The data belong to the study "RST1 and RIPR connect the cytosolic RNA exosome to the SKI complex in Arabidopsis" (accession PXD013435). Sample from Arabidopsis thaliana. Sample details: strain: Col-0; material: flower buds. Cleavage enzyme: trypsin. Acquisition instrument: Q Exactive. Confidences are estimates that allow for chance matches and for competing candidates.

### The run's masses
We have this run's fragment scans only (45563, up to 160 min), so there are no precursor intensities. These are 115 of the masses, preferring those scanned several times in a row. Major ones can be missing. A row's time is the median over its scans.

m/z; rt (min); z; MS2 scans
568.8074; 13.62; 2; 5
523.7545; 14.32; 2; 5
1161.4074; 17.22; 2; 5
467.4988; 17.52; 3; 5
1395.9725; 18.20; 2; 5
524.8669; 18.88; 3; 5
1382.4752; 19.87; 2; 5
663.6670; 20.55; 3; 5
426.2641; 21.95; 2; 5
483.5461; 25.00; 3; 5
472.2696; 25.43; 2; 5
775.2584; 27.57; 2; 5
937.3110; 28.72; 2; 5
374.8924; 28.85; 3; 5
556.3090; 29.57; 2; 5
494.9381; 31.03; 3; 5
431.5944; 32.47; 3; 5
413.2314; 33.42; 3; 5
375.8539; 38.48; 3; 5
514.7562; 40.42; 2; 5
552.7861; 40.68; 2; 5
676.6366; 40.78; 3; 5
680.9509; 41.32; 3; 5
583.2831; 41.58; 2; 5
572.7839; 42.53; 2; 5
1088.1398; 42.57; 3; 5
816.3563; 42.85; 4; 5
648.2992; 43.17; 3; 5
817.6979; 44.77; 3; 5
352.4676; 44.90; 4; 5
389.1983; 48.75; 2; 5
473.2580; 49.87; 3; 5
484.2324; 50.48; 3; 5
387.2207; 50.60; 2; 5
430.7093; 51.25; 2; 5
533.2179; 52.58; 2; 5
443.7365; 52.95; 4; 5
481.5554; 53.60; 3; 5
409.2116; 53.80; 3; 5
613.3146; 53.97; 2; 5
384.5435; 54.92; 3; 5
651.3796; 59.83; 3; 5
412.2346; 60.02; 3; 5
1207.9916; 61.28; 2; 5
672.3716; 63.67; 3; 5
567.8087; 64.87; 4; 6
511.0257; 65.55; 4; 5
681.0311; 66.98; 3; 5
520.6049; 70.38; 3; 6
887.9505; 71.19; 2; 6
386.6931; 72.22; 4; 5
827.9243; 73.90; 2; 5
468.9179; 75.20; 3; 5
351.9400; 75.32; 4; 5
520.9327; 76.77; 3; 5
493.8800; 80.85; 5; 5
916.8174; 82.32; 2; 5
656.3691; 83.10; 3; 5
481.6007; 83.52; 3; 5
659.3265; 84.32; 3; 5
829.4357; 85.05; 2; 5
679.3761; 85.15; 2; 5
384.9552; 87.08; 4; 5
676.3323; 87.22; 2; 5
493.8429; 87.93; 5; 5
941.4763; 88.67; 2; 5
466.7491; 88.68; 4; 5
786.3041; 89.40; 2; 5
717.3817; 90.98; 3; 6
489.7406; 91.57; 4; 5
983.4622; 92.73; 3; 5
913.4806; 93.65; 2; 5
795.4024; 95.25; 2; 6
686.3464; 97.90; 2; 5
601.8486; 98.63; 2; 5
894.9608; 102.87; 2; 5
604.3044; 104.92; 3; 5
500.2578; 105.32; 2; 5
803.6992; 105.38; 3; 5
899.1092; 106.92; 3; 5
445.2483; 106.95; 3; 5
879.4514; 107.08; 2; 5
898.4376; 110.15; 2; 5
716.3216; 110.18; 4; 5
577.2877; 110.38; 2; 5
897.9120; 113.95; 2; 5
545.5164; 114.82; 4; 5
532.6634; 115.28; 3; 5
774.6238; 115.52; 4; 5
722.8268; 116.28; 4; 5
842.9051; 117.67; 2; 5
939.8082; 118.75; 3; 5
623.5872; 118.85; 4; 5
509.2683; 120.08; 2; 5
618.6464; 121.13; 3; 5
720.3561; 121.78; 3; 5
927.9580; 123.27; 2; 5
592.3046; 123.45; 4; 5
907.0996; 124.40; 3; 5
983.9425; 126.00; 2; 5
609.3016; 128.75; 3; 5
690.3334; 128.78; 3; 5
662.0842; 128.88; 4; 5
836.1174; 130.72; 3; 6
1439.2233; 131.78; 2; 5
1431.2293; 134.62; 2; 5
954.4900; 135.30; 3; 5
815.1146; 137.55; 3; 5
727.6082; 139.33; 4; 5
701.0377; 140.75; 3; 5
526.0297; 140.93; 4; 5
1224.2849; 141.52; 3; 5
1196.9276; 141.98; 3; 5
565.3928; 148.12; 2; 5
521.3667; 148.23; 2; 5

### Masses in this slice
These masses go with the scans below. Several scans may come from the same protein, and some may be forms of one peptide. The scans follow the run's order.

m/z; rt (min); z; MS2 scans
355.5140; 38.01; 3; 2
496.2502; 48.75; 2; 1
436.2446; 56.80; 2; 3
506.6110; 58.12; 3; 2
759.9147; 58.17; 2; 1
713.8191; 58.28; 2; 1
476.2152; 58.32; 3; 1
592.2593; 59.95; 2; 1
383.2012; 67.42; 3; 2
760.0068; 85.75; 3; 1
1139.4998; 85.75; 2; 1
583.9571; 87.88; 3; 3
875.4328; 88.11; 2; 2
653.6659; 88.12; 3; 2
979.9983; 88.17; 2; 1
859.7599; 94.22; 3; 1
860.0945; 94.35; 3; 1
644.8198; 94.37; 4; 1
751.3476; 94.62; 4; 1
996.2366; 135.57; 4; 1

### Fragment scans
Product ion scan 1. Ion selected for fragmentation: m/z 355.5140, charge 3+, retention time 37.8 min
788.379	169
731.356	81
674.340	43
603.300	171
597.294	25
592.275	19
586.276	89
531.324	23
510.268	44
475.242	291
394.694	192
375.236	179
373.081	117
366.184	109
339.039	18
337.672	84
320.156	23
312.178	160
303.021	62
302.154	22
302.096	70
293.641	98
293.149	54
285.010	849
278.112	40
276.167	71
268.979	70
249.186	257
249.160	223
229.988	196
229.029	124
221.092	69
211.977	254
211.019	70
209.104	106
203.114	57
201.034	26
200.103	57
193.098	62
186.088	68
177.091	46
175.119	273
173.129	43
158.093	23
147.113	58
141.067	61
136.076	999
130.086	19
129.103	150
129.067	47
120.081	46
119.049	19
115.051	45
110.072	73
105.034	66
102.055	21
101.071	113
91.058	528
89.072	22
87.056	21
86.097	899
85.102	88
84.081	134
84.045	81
Suggested sequence: LYGGAQYHR 99%
From: Dynamin-like protein ARC5 (ARC5, Q84N64)
Marked peaks: 136.076 imm. Y | 86.097 imm. L/I | 475.242 y3 | 175.119 y1 | 249.160 a2 | 394.694 y7^2 | 603.300 y4 | 788.379 y7 | 312.178 y2 | 101.071 imm. Q | 366.184 y6^2 | 293.641 y4-NH3^2 | 586.276 y4-NH3 | 337.672 y5^2 | 84.045 imm. Q-NH3 | 731.356 y6 | 110.072 imm. H | 221.092 int. YG | 186.088 int. GGA | 193.098 int. YG-CO | 200.103 int. AQ | 129.067 int. GA | 115.051 int. GG | 674.340 y5 | 278.112 int. YGG | 158.093 y1-NH3 | 302.154 y4^2 | 87.056 int. GG-CO

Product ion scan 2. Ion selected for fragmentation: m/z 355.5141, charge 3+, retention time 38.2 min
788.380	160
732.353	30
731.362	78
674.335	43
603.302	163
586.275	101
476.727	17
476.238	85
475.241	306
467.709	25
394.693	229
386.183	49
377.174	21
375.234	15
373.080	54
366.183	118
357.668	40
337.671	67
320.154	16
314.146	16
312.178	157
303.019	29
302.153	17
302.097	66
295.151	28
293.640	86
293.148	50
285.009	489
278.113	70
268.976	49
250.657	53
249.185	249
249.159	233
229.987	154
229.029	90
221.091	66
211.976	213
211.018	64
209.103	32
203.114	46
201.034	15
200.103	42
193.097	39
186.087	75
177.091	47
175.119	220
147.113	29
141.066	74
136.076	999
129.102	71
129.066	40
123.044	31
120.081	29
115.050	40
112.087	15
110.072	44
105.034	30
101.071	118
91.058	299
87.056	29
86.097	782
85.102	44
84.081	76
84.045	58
The same precursor as scan 1 and at about the same time. Shared peaks include that scan's y4, y4^2, y5, y5^2, y6, y6^2, y7 and y7^2.
Suggested sequence: LYGGAQYHR 99%
From: Dynamin-like protein ARC5 (ARC5, Q84N64)
Marked peaks: 136.076 imm. Y | 86.097 imm. L/I | 475.241 y3 | 249.159 a2 | 394.693 y7^2 | 175.119 y1 | 603.302 y4 | 788.380 y7 | 312.178 y2 | 366.183 y6^2 | 101.071 imm. Q | 586.275 y4-NH3 | 293.640 y4-NH3^2 | 731.362 y6 | 186.087 int. GGA | 278.113 int. YGG | 337.671 y5^2 | 221.091 int. YG | 84.045 imm. Q-NH3 | 386.183 y7-NH3^2 | 110.072 imm. H | 674.335 y5 | 200.103 int. AQ | 357.668 y6-NH3^2 | 115.050 int. GG | 129.066 int. GA | 193.097 int. YG-CO | 87.056 int. GG-CO | 295.151 y2-NH3 | 467.709 y8-NH3^2 | 302.153 y4^2 | 314.146 int. GGAQ | 112.087 imm. R-NH3

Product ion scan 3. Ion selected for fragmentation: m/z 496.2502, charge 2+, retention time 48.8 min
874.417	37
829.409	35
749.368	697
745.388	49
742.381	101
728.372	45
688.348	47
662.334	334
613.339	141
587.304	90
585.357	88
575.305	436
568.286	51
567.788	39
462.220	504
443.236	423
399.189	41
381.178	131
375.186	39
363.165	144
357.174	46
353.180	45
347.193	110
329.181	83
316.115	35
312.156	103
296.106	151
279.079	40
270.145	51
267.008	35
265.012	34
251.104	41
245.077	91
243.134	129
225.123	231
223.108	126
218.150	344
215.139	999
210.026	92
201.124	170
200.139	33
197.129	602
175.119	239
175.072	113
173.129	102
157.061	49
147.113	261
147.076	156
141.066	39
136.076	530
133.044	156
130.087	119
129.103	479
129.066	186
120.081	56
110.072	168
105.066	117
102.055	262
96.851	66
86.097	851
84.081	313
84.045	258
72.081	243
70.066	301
Suggested sequence: ELSSLDEAK 99%
From: Dynamin-like protein ARC5 (ARC5, Q84N64)
Marked peaks: 215.139 a2 | 86.097 imm. L/I | 749.368 y7 | 462.220 y4 | 129.103 y1-H2O | 575.305 y5 | 218.150 y2 | 662.334 y6 | 84.081 imm. K-NH3 | 102.055 a1 | 147.113 y1 | 84.045 imm. E-H2O | 225.123 b2-H2O | 201.124 y2-NH3 | 147.076 int. SS-CO | 243.134 b2 | 130.087 y1-NH3 | 175.072 int. SS | 347.193 y3 | 312.156 b3-H2O | 245.077 int. DE | 329.181 y3-H2O | 157.061 int. SS-H2O | 399.189 b4-H2O | 375.186 y7^2 | 316.115 int. DEA | 200.139 y2-H2O

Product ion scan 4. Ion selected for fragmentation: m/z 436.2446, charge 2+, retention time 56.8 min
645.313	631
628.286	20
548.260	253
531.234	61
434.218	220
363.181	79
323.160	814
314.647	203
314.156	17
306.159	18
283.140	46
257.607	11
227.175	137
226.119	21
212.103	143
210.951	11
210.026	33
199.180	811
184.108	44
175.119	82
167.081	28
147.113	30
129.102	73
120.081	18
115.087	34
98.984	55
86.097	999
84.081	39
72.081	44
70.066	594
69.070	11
Suggested sequence: LIPNAGMR 99%
From: Dynamin-like protein ARC5 (ARC5, Q84N64)
Marked peaks: 86.097 imm. L/I | 323.160 y6^2 | 199.180 a2 | 645.313 y6 | 70.066 imm. P | 548.260 y5 | 434.218 y4 | 314.647 y6-NH3^2 | 212.103 int. PN | 227.175 b2 | 175.119 y1 | 363.181 y3 | 531.234 y5-NH3 | 283.140 int. PNA | 184.108 int. PN-CO | 628.286 y6-NH3 | 306.159 y2

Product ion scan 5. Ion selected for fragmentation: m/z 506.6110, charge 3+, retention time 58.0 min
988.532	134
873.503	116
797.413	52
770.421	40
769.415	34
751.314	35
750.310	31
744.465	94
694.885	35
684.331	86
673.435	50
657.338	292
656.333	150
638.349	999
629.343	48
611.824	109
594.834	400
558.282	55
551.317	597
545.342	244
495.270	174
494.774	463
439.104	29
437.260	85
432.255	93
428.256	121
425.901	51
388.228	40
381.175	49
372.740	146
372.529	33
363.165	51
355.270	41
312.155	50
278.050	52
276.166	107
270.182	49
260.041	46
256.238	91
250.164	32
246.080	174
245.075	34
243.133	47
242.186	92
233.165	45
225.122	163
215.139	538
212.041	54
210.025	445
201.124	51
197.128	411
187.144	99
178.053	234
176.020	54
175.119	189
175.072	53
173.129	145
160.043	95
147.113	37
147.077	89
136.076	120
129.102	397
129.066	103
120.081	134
Relative to scan 3, the neutral mass is about 526.33 Da heavier. The peaks in common include that scan's b2. Moved by the same mass, divided by the ion's charge: that scan's y1 to 673.435 (y5 here), y2 to 744.465 (y6 here), y3 to 873.503 (y7 here), y4 to 988.532 (y8 here), y7^2 to 638.349 (y11^2 here).
Suggested sequence: ELSSLDEAKLKER 99%
From: Dynamin-like protein ARC5 (ARC5, Q84N64)
Marked peaks: 638.349 y11^2 | 551.317 y9^2 | 215.139 a2 | 494.774 y8^2 | 594.834 y10^2 | 545.342 y4 | 175.119 y1 | 225.122 b2-H2O | 372.740 y6^2 | 173.129 int. LS-CO | 988.532 y8 | 428.256 y7-H2O^2 | 873.503 y7 | 744.465 y6 | 432.255 y3 | 242.186 int. KL | 147.077 int. SS-CO | 437.260 y7^2 | 175.072 int. SS | 425.901 y11^3 | 201.124 int. LS | 673.435 y5 | 312.155 b3-H2O | 629.343 y11-H2O^2 | 243.133 b2 | 694.885 y12^2 | 245.075 int. DE

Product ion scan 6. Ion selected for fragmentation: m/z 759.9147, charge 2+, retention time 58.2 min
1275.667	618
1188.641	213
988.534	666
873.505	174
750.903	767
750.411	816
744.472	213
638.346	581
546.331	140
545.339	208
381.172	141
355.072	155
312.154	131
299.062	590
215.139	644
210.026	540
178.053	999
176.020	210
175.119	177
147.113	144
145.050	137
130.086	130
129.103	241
Suggested sequence: ELSSLDEAKLKER via the M+1 peak 99%
From: Dynamin-like protein ARC5 (ARC5, Q84N64)
Marked peaks: 750.411 precursor-H2O^2 | 750.903 precursor-NH3^2 | 988.534 y8 | 215.139 a2 | 1275.667 y11 | 638.346 y11^2 | 744.472 y6 | 1188.641 y10 | 545.339 y4 | 175.119 y1 | 873.505 y7 | 312.154 b3-H2O

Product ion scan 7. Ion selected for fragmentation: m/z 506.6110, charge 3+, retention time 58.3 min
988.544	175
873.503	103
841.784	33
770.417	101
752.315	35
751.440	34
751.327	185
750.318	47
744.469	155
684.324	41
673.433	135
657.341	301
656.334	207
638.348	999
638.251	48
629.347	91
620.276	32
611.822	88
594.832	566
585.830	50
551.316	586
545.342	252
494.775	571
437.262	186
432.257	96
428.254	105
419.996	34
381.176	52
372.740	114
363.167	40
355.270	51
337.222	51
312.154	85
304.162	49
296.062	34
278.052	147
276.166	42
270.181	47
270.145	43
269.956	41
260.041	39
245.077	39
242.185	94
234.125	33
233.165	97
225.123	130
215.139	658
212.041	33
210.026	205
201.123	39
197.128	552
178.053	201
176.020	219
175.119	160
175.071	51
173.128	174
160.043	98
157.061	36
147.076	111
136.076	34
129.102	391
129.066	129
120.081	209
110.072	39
Same precursor as scan 5 and at about the same time. Recurring here: that scan's y6, y6^2, y7^2, y8, y8^2, y9^2, y10^2 and y11^2.
Suggested sequence: ELSSLDEAKLKER 99%
From: Dynamin-like protein ARC5 (ARC5, Q84N64)
Marked peaks: 638.348 y11^2 | 215.139 a2 | 551.316 y9^2 | 494.775 y8^2 | 594.832 y10^2 | 545.342 y4 | 437.262 y7^2 | 988.544 y8 | 173.128 int. LS-CO | 175.119 y1 | 744.469 y6 | 673.433 y5 | 225.123 b2-H2O | 372.740 y6^2 | 147.076 int. SS-CO | 428.254 y7-H2O^2 | 432.257 y3 | 242.185 int. KL | 629.347 y11-H2O^2 | 312.154 b3-H2O | 337.222 y5^2 | 175.071 int. SS | 585.830 y10-H2O^2 | 304.162 y2 | 201.123 int. LS | 245.077 int. DE | 157.061 int. SS-H2O

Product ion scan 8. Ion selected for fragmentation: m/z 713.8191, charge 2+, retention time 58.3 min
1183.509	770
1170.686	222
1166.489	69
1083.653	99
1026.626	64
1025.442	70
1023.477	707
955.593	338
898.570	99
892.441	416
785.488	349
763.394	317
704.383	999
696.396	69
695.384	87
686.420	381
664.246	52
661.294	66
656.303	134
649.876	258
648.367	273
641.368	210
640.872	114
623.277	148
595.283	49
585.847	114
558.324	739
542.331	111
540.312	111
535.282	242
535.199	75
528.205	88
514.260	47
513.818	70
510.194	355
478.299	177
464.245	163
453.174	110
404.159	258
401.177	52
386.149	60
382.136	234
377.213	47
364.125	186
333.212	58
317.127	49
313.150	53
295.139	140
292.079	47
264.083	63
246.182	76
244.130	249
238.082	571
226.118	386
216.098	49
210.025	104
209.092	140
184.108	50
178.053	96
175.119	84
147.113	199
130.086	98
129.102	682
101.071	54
Suggested sequence: DKC[Carbamidomethyl]MEDLASTTR 99%
From: Dynamin-like protein ARC5 (ARC5, Q84N64)
Marked peaks: 1183.509 y10 | 1023.477 y9 | 892.441 y8 | 226.118 b2-H2O | 763.394 y7 | 648.367 y6 | 404.159 b3 | 244.130 b2 | 535.282 y5 | 464.245 y4 | 656.303 y11^2 | 175.119 y1 | 535.199 b4 | 1166.489 y10-NH3 | 386.149 b3-H2O | 664.246 b5 | 377.213 y3

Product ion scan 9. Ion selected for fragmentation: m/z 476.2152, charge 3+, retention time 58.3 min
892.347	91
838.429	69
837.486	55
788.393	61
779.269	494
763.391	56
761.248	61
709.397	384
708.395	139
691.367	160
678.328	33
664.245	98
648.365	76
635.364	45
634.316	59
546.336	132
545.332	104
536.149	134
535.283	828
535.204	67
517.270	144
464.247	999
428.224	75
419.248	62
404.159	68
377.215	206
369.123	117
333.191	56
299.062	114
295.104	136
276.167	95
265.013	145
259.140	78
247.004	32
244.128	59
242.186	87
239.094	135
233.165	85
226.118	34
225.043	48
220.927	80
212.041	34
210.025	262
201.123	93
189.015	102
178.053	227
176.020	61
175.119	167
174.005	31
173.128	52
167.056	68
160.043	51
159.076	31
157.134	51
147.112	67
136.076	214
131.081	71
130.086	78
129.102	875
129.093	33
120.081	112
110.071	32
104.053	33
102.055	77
The same neutral mass as scan 8, at another charge and at about the same time. Shared peaks include scan 8's b4, b5, y1, y3, y4, y5, y6 and y7.
Suggested sequence: DKC[Carbamidomethyl]MEDLASTTR 99%
From: Dynamin-like protein ARC5 (ARC5, Q84N64)
Marked peaks: 464.247 y4 | 535.283 y5 | 779.269 b6 | 377.215 y3 | 175.119 y1 | 517.270 y5-H2O | 536.149 int. C[Carbamidomethyl]MED | 664.245 b5 | 276.167 y2 | 892.347 b7 | 259.140 y2-NH3 | 102.055 imm. E | 648.365 y6 | 131.081 int. AS-CO | 404.159 b3 | 535.204 b4 | 761.248 b6-H2O | 244.128 b2 | 763.391 y7 | 226.118 b2-H2O | 104.053 imm. M | 159.076 int. AS

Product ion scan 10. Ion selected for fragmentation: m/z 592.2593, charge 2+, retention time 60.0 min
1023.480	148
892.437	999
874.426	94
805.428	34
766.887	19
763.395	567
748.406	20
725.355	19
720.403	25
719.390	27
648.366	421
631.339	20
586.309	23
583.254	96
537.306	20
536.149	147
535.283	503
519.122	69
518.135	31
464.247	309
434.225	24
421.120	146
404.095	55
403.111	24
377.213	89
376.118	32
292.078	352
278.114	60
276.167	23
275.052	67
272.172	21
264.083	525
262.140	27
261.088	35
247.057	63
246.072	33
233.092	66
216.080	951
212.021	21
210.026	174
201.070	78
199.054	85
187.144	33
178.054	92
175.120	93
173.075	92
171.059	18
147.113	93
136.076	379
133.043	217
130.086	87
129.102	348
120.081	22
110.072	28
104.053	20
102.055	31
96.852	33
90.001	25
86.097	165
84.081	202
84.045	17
Against scan 8, this peptide measures about 243.12 Da lighter. The peaks in common include that scan's y1, y3, y4, y5, y6, y7, y8 and y9. Moved by the same mass: that scan's b4 to 292.078 (b2 here), b5 to 421.120 (b3 here).
Suggested sequence: C[Carbamidomethyl]MEDLASTTR 99%
From: Dynamin-like protein ARC5 (ARC5, Q84N64)
Marked peaks: 892.437 y8 | 763.395 y7 | 264.083 a2 | 535.283 y5 | 648.366 y6 | 292.078 b2 | 464.247 y4 | 133.043 a1 | 86.097 imm. L/I | 1023.480 y9 | 536.149 b4 | 421.120 b3 | 583.254 precursor-H2O^2 | 874.426 y8-H2O | 175.120 y1 | 377.213 y3 | 261.088 int. ME | 376.118 int. MED | 102.055 imm. E | 518.135 b4-H2O | 403.111 b3-H2O | 276.167 y2 | 104.053 imm. M | 631.339 y6-NH3 | 84.045 imm. E-H2O

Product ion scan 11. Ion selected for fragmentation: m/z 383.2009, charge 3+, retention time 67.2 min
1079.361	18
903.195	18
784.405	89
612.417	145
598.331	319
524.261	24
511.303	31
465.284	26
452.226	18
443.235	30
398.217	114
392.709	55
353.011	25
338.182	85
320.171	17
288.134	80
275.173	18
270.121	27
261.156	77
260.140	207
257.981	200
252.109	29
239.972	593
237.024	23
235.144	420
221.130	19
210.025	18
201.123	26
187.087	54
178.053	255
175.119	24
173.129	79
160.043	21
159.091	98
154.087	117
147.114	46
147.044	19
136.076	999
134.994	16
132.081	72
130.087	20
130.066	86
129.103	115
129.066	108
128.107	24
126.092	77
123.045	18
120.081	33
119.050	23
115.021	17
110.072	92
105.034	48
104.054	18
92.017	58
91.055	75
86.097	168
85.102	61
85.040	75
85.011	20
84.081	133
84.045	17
Suggested sequence: YVTWSLHNK 99%
From: Dynamin-like protein ARC5 (ARC5, Q84N64)
Marked peaks: 136.076 imm. Y | 235.144 a2 | 598.331 y5 | 260.140 int. TW-CO | 86.097 imm. L/I | 84.081 imm. K-NH3 | 129.103 y1-H2O | 398.217 y3 | 159.091 imm. W | 110.072 imm. H | 784.405 y6 | 338.182 int. SLH | 288.134 int. TW | 173.129 int. VT-CO | 261.156 y2 | 392.709 y6^2 | 147.114 y1 | 511.303 y4 | 443.235 y7^2 | 252.109 int. HN | 201.123 int. VT | 524.261 int. WSLH | 130.087 y1-NH3 | 452.226 int. SLHN | 320.171 int. SLH-H2O

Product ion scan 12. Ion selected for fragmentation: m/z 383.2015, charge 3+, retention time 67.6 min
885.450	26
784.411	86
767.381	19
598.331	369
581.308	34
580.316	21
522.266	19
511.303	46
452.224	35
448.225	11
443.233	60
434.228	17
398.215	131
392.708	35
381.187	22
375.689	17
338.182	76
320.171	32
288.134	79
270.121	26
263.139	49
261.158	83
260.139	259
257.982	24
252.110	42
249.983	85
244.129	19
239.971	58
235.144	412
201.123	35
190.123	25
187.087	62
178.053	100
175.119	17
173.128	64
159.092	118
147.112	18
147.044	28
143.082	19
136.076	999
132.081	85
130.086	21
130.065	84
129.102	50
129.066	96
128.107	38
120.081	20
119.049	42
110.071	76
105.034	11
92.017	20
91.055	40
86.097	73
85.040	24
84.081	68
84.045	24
Same precursor as scan 11 and at about the same time. Recurring here: scan 11's y1, y2, y3, y4, y5, y6, y6^2 and y7^2.
Suggested sequence: YVTWSLHNK 99%
From: Dynamin-like protein ARC5 (ARC5, Q84N64)
Marked peaks: 136.076 imm. Y | 235.144 a2 | 598.331 y5 | 260.139 int. TW-CO | 398.215 y3 | 159.092 imm. W | 784.411 y6 | 261.158 y2 | 288.134 int. TW | 110.071 imm. H | 338.182 int. SLH | 86.097 imm. L/I | 84.081 imm. K-NH3 | 173.128 int. VT-CO | 443.233 y7^2 | 129.102 y1-H2O | 263.139 b2 | 511.303 y4 | 252.110 int. HN | 452.224 int. SLHN | 201.123 int. VT | 392.708 y6^2 | 581.308 y5-NH3 | 320.171 int. SLH-H2O | 885.450 y7 | 270.121 int. TW-H2O | 381.187 y3-NH3 | 130.086 y1-NH3 | 580.316 y5-H2O | 244.129 y2-NH3 | 767.381 y6-NH3 | 147.112 y1 | 434.228 y7-H2O^2

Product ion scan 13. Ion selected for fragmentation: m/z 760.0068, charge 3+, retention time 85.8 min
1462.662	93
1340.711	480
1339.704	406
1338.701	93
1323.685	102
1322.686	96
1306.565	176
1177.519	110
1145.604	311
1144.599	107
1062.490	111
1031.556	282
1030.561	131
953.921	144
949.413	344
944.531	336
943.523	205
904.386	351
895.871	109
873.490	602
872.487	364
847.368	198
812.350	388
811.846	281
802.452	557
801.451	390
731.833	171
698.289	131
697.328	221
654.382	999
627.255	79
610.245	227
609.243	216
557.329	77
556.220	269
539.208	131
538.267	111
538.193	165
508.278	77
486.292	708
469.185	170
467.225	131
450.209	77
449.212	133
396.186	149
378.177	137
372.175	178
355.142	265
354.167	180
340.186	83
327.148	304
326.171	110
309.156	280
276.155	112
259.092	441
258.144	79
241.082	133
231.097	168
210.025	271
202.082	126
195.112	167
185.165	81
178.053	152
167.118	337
Suggested sequence: EEIVNAC[Carbamidomethyl]GVEDIHDGTNYSR 99%
From: Dynamin-like protein ARC5 (ARC5, Q84N64)
Marked peaks: 259.092 b2 | 812.350 y7 | 904.386 y16^2 | 949.413 y8 | 811.846 y14^2 | 697.328 y6 | 847.368 y15^2 | 354.167 b3-H2O | 372.175 b3 | 1306.565 y11 | 731.833 y13^2 | 231.097 a2 | 953.921 y17^2 | 241.082 b2-H2O | 1062.490 y9 | 1177.519 y10 | 895.871 y16-NH3^2 | 1462.662 y13

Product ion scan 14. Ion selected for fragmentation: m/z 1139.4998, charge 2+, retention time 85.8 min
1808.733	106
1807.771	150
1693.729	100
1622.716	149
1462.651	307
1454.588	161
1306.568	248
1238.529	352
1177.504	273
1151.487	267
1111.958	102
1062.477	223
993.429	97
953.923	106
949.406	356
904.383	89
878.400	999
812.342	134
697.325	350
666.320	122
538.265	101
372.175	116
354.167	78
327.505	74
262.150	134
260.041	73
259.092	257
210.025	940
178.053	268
Same neutral mass as scan 13, at another charge and at about the same time. The peaks in common include scan 13's y7, y8, y9, y10, y11, y13, y16^2 and y17^2.
Suggested sequence: EEIVNAC[Carbamidomethyl]GVEDIHDGTNYSR 90%
From: Dynamin-like protein ARC5 (ARC5, Q84N64)
Marked peaks: 949.406 y8 | 697.325 y6 | 1462.651 y13 | 1177.504 y10 | 259.092 b2 | 1306.568 y11 | 1062.477 y9 | 1807.771 y16 | 1622.716 y14 | 262.150 y2 | 812.342 y7 | 372.175 b3 | 953.923 y17^2 | 1693.729 y15 | 904.383 y16^2 | 354.167 b3-H2O

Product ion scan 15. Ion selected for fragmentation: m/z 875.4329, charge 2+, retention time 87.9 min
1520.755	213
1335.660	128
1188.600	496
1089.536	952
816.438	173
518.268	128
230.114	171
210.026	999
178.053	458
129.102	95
Suggested sequence: TQGGAFVGTDGLQFSHK 90%
From: Dynamin-like protein ARC5 (ARC5, Q84N64)
Marked peaks: 1089.536 y10 | 1188.600 y11 | 1520.755 y15 | 816.438 y7 | 230.114 b2 | 518.268 y4 | 1335.660 y12 | 129.102 y1-H2O

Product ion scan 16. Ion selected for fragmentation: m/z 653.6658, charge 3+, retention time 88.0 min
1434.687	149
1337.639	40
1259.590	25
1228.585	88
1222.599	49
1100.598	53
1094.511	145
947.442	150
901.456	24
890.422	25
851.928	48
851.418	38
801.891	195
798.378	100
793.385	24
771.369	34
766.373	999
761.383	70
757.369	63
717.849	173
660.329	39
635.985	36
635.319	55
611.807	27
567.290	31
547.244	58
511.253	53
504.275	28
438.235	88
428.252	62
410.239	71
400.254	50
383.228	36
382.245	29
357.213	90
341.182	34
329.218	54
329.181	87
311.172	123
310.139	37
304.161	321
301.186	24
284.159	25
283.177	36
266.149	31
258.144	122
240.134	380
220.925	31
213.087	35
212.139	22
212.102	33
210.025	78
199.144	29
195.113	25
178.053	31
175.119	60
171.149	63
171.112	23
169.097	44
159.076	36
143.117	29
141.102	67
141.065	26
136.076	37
Suggested sequence: GTVVAPPDKFGETLQDER 99%
From: Dynamin-like protein ARC5 (ARC5, Q84N64)
Marked peaks: 766.373 y13^2 | 240.134 b3-H2O | 304.161 y2 | 801.891 y14^2 | 717.849 y12^2 | 947.442 y8 | 1434.687 y12 | 1094.511 y9 | 258.144 b3 | 357.213 b4 | 438.235 int. PPDK | 410.239 b5-H2O | 761.383 y6 | 141.102 int. AP-CO | 757.369 y13-H2O^2 | 171.149 int. VV-CO | 428.252 b5 | 175.119 y1 | 547.244 y4 | 329.218 a4 | 400.254 a5 | 1222.599 y10 | 169.097 int. AP | 1337.639 y11 | 660.329 y5 | 851.418 y15^2 | 310.139 int. PPD | 159.076 b2 | 213.087 int. PD | 341.182 int. PDK | 266.149 int. APP | 199.144 int. VV | 143.117 int. VA-CO | 611.807 y10^2 | 141.065 b2-H2O | 195.113 int. PP | 890.422 y7 | 793.385 y14-NH3^2 | 171.112 int. VA

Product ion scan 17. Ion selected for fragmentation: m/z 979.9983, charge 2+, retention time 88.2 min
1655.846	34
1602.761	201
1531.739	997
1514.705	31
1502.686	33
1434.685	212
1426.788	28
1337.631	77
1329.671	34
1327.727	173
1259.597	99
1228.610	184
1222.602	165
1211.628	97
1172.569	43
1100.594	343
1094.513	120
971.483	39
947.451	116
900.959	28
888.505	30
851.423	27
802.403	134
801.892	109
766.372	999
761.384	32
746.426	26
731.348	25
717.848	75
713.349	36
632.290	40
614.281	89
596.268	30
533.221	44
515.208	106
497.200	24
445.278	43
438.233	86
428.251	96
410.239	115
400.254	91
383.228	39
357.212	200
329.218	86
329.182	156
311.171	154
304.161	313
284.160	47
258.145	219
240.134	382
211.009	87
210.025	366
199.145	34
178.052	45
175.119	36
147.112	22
The same neutral mass as scan 16, at another charge and at about the same time. Recurring here: that scan's y9, y10, y11, y12, y12^2, y13^2, y14^2 and y15^2.
Suggested sequence: GTVVAPPDKFGETLQDER 99%
From: Dynamin-like protein ARC5 (ARC5, Q84N64)
Marked peaks: 766.372 y13^2 | 1531.739 y13 | 240.134 b3-H2O | 304.161 y2 | 258.145 b3 | 1434.685 y12 | 1602.761 y14 | 357.212 b4 | 1222.602 y10 | 1094.513 y9 | 947.451 y8 | 410.239 b5-H2O | 801.892 y14^2 | 428.251 b5 | 400.254 a5 | 329.218 a4 | 438.233 int. PPDK | 1337.631 y11 | 717.848 y12^2 | 971.483 precursor-NH3^2 | 175.119 y1 | 199.145 int. VV | 761.384 y6 | 1514.705 y13-NH3 | 900.959 y16^2 | 851.423 y15^2
Probably co-isolated: DTTGSAVVQPDAATSIQVAK/2 at m/z 980.01, with 147.112 y1 | 445.278 y4 | 533.221 b6 | 632.290 b7 | 1100.594 y11 | 1327.727 y13 | 1426.788 y14

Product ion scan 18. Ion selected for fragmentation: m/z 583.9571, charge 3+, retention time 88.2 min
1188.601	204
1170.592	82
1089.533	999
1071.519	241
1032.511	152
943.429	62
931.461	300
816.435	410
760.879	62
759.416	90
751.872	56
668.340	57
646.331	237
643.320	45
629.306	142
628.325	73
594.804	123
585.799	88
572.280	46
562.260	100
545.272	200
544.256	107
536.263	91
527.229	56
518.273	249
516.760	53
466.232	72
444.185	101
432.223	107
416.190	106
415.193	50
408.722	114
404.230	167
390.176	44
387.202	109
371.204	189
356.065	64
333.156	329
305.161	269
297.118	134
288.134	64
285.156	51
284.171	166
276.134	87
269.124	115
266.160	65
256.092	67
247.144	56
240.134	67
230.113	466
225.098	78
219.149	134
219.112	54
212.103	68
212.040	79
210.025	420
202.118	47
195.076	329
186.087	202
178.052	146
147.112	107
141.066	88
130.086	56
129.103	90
The same neutral mass as scan 15, in a different charge state and at about the same time. The peaks in common include that scan's b2, y4, y7, y10 and y11.
Suggested sequence: TQGGAFVGTDGLQFSHK 99%
From: Dynamin-like protein ARC5 (ARC5, Q84N64)
Marked peaks: 1089.533 y10 | 230.113 b2 | 816.435 y7 | 333.156 int. GGAF | 931.461 y8 | 518.273 y4 | 1071.519 y10-H2O | 646.331 y5 | 1188.601 y11 | 186.087 int. QG | 545.272 y10^2 | 371.204 y3 | 284.171 y2 | 1032.511 y9 | 629.306 y5-NH3 | 219.149 int. FV-CO | 594.804 y11^2 | 269.124 b3-H2O | 408.722 y7^2 | 387.202 a5 | 544.256 b6-H2O | 147.112 y1 | 562.260 b6 | 536.263 y10-H2O^2 | 759.416 y6 | 129.103 y1-H2O | 585.799 y11-H2O^2 | 276.134 int. QF | 1170.592 y11-H2O | 225.098 int. SH | 628.325 y5-H2O | 466.232 y8^2 | 212.103 b2-H2O | 266.160 y2-H2O | 760.879 y15^2 | 668.340 y12^2 | 751.872 y15-H2O^2 | 130.086 y1-NH3 | 247.144 int. FV | 219.112 int. AF | 516.760 y9^2 | 415.193 b5 | 202.118 a2 | 643.320 b7-H2O

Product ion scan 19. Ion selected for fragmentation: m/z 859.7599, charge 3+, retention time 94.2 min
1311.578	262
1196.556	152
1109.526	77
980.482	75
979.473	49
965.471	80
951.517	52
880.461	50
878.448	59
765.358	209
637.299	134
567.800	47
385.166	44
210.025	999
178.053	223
Suggested sequence: SDVKLSHLASNIDSGSSIQTTEMR via the M+1 peak 90%
From: Dynamin-like protein ARC5 (ARC5, Q84N64)
Marked peaks: 1311.578 y12 | 765.358 y6 | 1196.556 y11 | 637.299 y5 | 965.471 y8 | 1109.526 y10 | 878.448 y7 | 951.517 b9 | 567.800 b11-H2O^2

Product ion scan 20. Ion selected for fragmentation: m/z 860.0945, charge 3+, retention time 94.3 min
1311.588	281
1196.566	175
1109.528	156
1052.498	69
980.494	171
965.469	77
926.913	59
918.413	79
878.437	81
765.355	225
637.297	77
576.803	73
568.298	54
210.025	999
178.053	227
Suggested sequence: SDVKLSHLASNIDSGSSIQTTEMR via the M+2 peak 90%
From: Dynamin-like protein ARC5 (ARC5, Q84N64)
Marked peaks: 1311.588 y12 | 765.355 y6 | 1196.566 y11 | 1109.528 y10 | 878.437 y7 | 965.469 y8 | 637.297 y5 | 576.803 b11^2 | 1052.498 y9 | 568.298 b11-NH3^2

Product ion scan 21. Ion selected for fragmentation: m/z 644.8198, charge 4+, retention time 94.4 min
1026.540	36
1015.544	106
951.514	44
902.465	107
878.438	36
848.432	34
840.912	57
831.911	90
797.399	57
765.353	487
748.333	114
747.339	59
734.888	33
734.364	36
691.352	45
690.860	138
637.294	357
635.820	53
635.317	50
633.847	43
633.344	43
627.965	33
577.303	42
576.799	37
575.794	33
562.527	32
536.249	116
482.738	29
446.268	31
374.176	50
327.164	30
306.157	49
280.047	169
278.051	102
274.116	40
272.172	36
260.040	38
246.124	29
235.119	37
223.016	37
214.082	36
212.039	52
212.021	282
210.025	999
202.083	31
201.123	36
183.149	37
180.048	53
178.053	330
Suggested sequence: SDVKLSHLASNIDSGSSIQTTEMR 90%
From: Dynamin-like protein ARC5 (ARC5, Q84N64)
Marked peaks: 765.353 y6 | 637.294 y5 | 690.860 b13^2 | 536.249 y4 | 748.333 y6-NH3 | 747.339 y6-H2O | 797.399 b16-H2O^2 | 840.912 b17-H2O^2 | 374.176 y6-H2O^2 | 306.157 y2 | 951.514 b9 | 633.344 b12^2 | 633.847 b12^2 isotope | 577.303 b11^2 isotope | 576.799 b11^2 | 734.364 b14^2 | 878.438 y7

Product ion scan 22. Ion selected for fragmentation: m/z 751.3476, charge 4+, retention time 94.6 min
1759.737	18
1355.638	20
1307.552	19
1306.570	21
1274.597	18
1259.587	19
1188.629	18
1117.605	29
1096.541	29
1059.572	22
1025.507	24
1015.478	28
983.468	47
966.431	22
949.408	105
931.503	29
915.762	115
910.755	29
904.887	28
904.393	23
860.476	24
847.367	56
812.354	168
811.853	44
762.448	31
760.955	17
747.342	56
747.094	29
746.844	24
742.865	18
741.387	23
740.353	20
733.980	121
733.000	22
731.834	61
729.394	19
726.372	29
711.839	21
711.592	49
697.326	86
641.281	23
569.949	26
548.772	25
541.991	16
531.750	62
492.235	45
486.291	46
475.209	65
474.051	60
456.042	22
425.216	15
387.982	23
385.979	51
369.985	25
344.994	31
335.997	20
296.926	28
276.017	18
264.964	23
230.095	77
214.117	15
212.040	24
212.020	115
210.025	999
Compared with scan 13, this peptide measures about 724.36 Da heavier. Recurring here: scan 13's y6, y7, y8, y11, y13^2, y14^2, y15^2 and y16^2. Moved by the same mass: that scan's b2 to 983.468 (b8 here), b3 to 1096.541 (b9 here).
Suggested sequence: C[Carbamidomethyl]PPITREEIVNAC[Carbamidomethyl]GVEDIHDGTNYSR 99%
From: Dynamin-like protein ARC5 (ARC5, Q84N64)
Marked peaks: 812.354 y7 | 915.762 y24^3 | 949.408 y8 | 697.326 y6 | 230.095 a2 | 475.209 y8^2 | 531.750 y9^2 | 731.834 y13^2 | 747.342 precursor-NH3^4 isotope | 847.367 y15^2 | 983.468 b8 | 492.235 b8^2 | 811.853 y14^2 | 1096.541 b9 | 747.094 precursor-NH3^4 | 904.887 y16^2 isotope | 548.772 b9^2 | 746.844 precursor-H2O^4 | 904.393 y16^2 | 966.431 b8-NH3 | 1306.570 y11 | 1259.587 y22-NH3^2 | 425.216 y3

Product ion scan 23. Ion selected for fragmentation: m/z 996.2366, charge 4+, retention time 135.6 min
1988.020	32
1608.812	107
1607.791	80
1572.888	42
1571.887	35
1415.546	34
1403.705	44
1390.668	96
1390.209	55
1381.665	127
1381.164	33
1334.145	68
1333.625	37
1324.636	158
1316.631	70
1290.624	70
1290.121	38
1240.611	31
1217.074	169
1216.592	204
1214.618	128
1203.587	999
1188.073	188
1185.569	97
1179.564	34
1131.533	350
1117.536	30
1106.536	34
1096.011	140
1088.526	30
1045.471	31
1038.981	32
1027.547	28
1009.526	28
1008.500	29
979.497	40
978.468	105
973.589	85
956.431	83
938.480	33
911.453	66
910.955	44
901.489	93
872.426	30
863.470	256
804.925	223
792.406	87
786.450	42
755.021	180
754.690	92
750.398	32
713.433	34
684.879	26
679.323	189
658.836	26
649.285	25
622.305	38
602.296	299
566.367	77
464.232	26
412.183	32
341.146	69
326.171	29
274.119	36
Suggested sequence: AGLRQFLDSFGGTEHNTTSGNAIGFSLPQDALGGTTDTK 90%
From: Dynamin-like protein ARC5 (ARC5, Q84N64)
Marked peaks: 1203.587 y12 | 1131.533 b22^2 | 602.296 y12^2 | 1216.592 b24^2 | 679.323 y7 | 1188.073 b23^2 | 755.021 b22^3 isotope | 1324.636 b26-H2O^2 | 1096.011 b21^2 | 1381.665 b27-NH3^2 | 978.468 y10 | 1185.569 y12-H2O | 901.489 b8 | 754.690 b22^3 | 792.406 y8 | 1607.791 y16 | 1316.631 y26^2 | 1290.624 b25^2 isotope | 341.146 int. PQD | 1403.705 y14 | 786.450 b7 | 1290.121 b25^2 | 622.305 y6 | 1333.625 b26^2 | 1106.536 y11 | 1179.564 b23-NH3^2 | 1381.164 b27-H2O^2 | 412.183 int. PQDA | 1038.981 b20^2 | 1088.526 y11-H2O | 1117.536 y23-H2O^2 | 464.232 y4 | 658.836 y13^2

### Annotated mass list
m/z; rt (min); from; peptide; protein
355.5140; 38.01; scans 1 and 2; LYGGAQYHR; ARC5
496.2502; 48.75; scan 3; ELSSLDEAK; ARC5
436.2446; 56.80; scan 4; LIPNAGMR; ARC5
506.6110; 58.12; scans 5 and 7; ELSSLDEAKLKER; ARC5
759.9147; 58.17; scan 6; ELSSLDEAKLKER via the M+1 peak; ARC5
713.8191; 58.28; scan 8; DKC[Carbamidomethyl]MEDLASTTR; ARC5
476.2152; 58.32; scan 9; DKC[Carbamidomethyl]MEDLASTTR; ARC5
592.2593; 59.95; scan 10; C[Carbamidomethyl]MEDLASTTR; ARC5
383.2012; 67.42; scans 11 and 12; YVTWSLHNK; ARC5
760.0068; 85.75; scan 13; EEIVNAC[Carbamidomethyl]GVEDIHDGTNYSR; ARC5
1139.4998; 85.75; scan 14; EEIVNAC[Carbamidomethyl]GVEDIHDGTNYSR; ARC5
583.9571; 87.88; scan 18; TQGGAFVGTDGLQFSHK; ARC5
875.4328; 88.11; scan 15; TQGGAFVGTDGLQFSHK; ARC5
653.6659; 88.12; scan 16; GTVVAPPDKFGETLQDER; ARC5
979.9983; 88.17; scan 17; GTVVAPPDKFGETLQDER; ARC5
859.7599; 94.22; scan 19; SDVKLSHLASNIDSGSSIQTTEMR via the M+1 peak; ARC5
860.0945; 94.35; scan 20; SDVKLSHLASNIDSGSSIQTTEMR via the M+2 peak; ARC5
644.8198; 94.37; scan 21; SDVKLSHLASNIDSGSSIQTTEMR; ARC5
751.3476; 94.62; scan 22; C[Carbamidomethyl]PPITREEIVNAC[Carbamidomethyl]GVEDIHDGTNYSR; ARC5
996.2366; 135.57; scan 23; AGLRQFLDSFGGTEHNTTSGNAIGFSLPQDALGGTTDTK; ARC5

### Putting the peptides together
- Scans 1, 2, 3, 4, 5, 6, 7, 8, 9, 10, 11, 12, 13, 14, 15, 16, 17, 18, 19, 20, 21, 22 and 23: 13 peptides of Dynamin-like protein ARC5 (ARC5, Q84N64). These scans cover residues 366-378, 396-447, 461-486, 560-580, 583-621 and 624-647 of its 777 residues.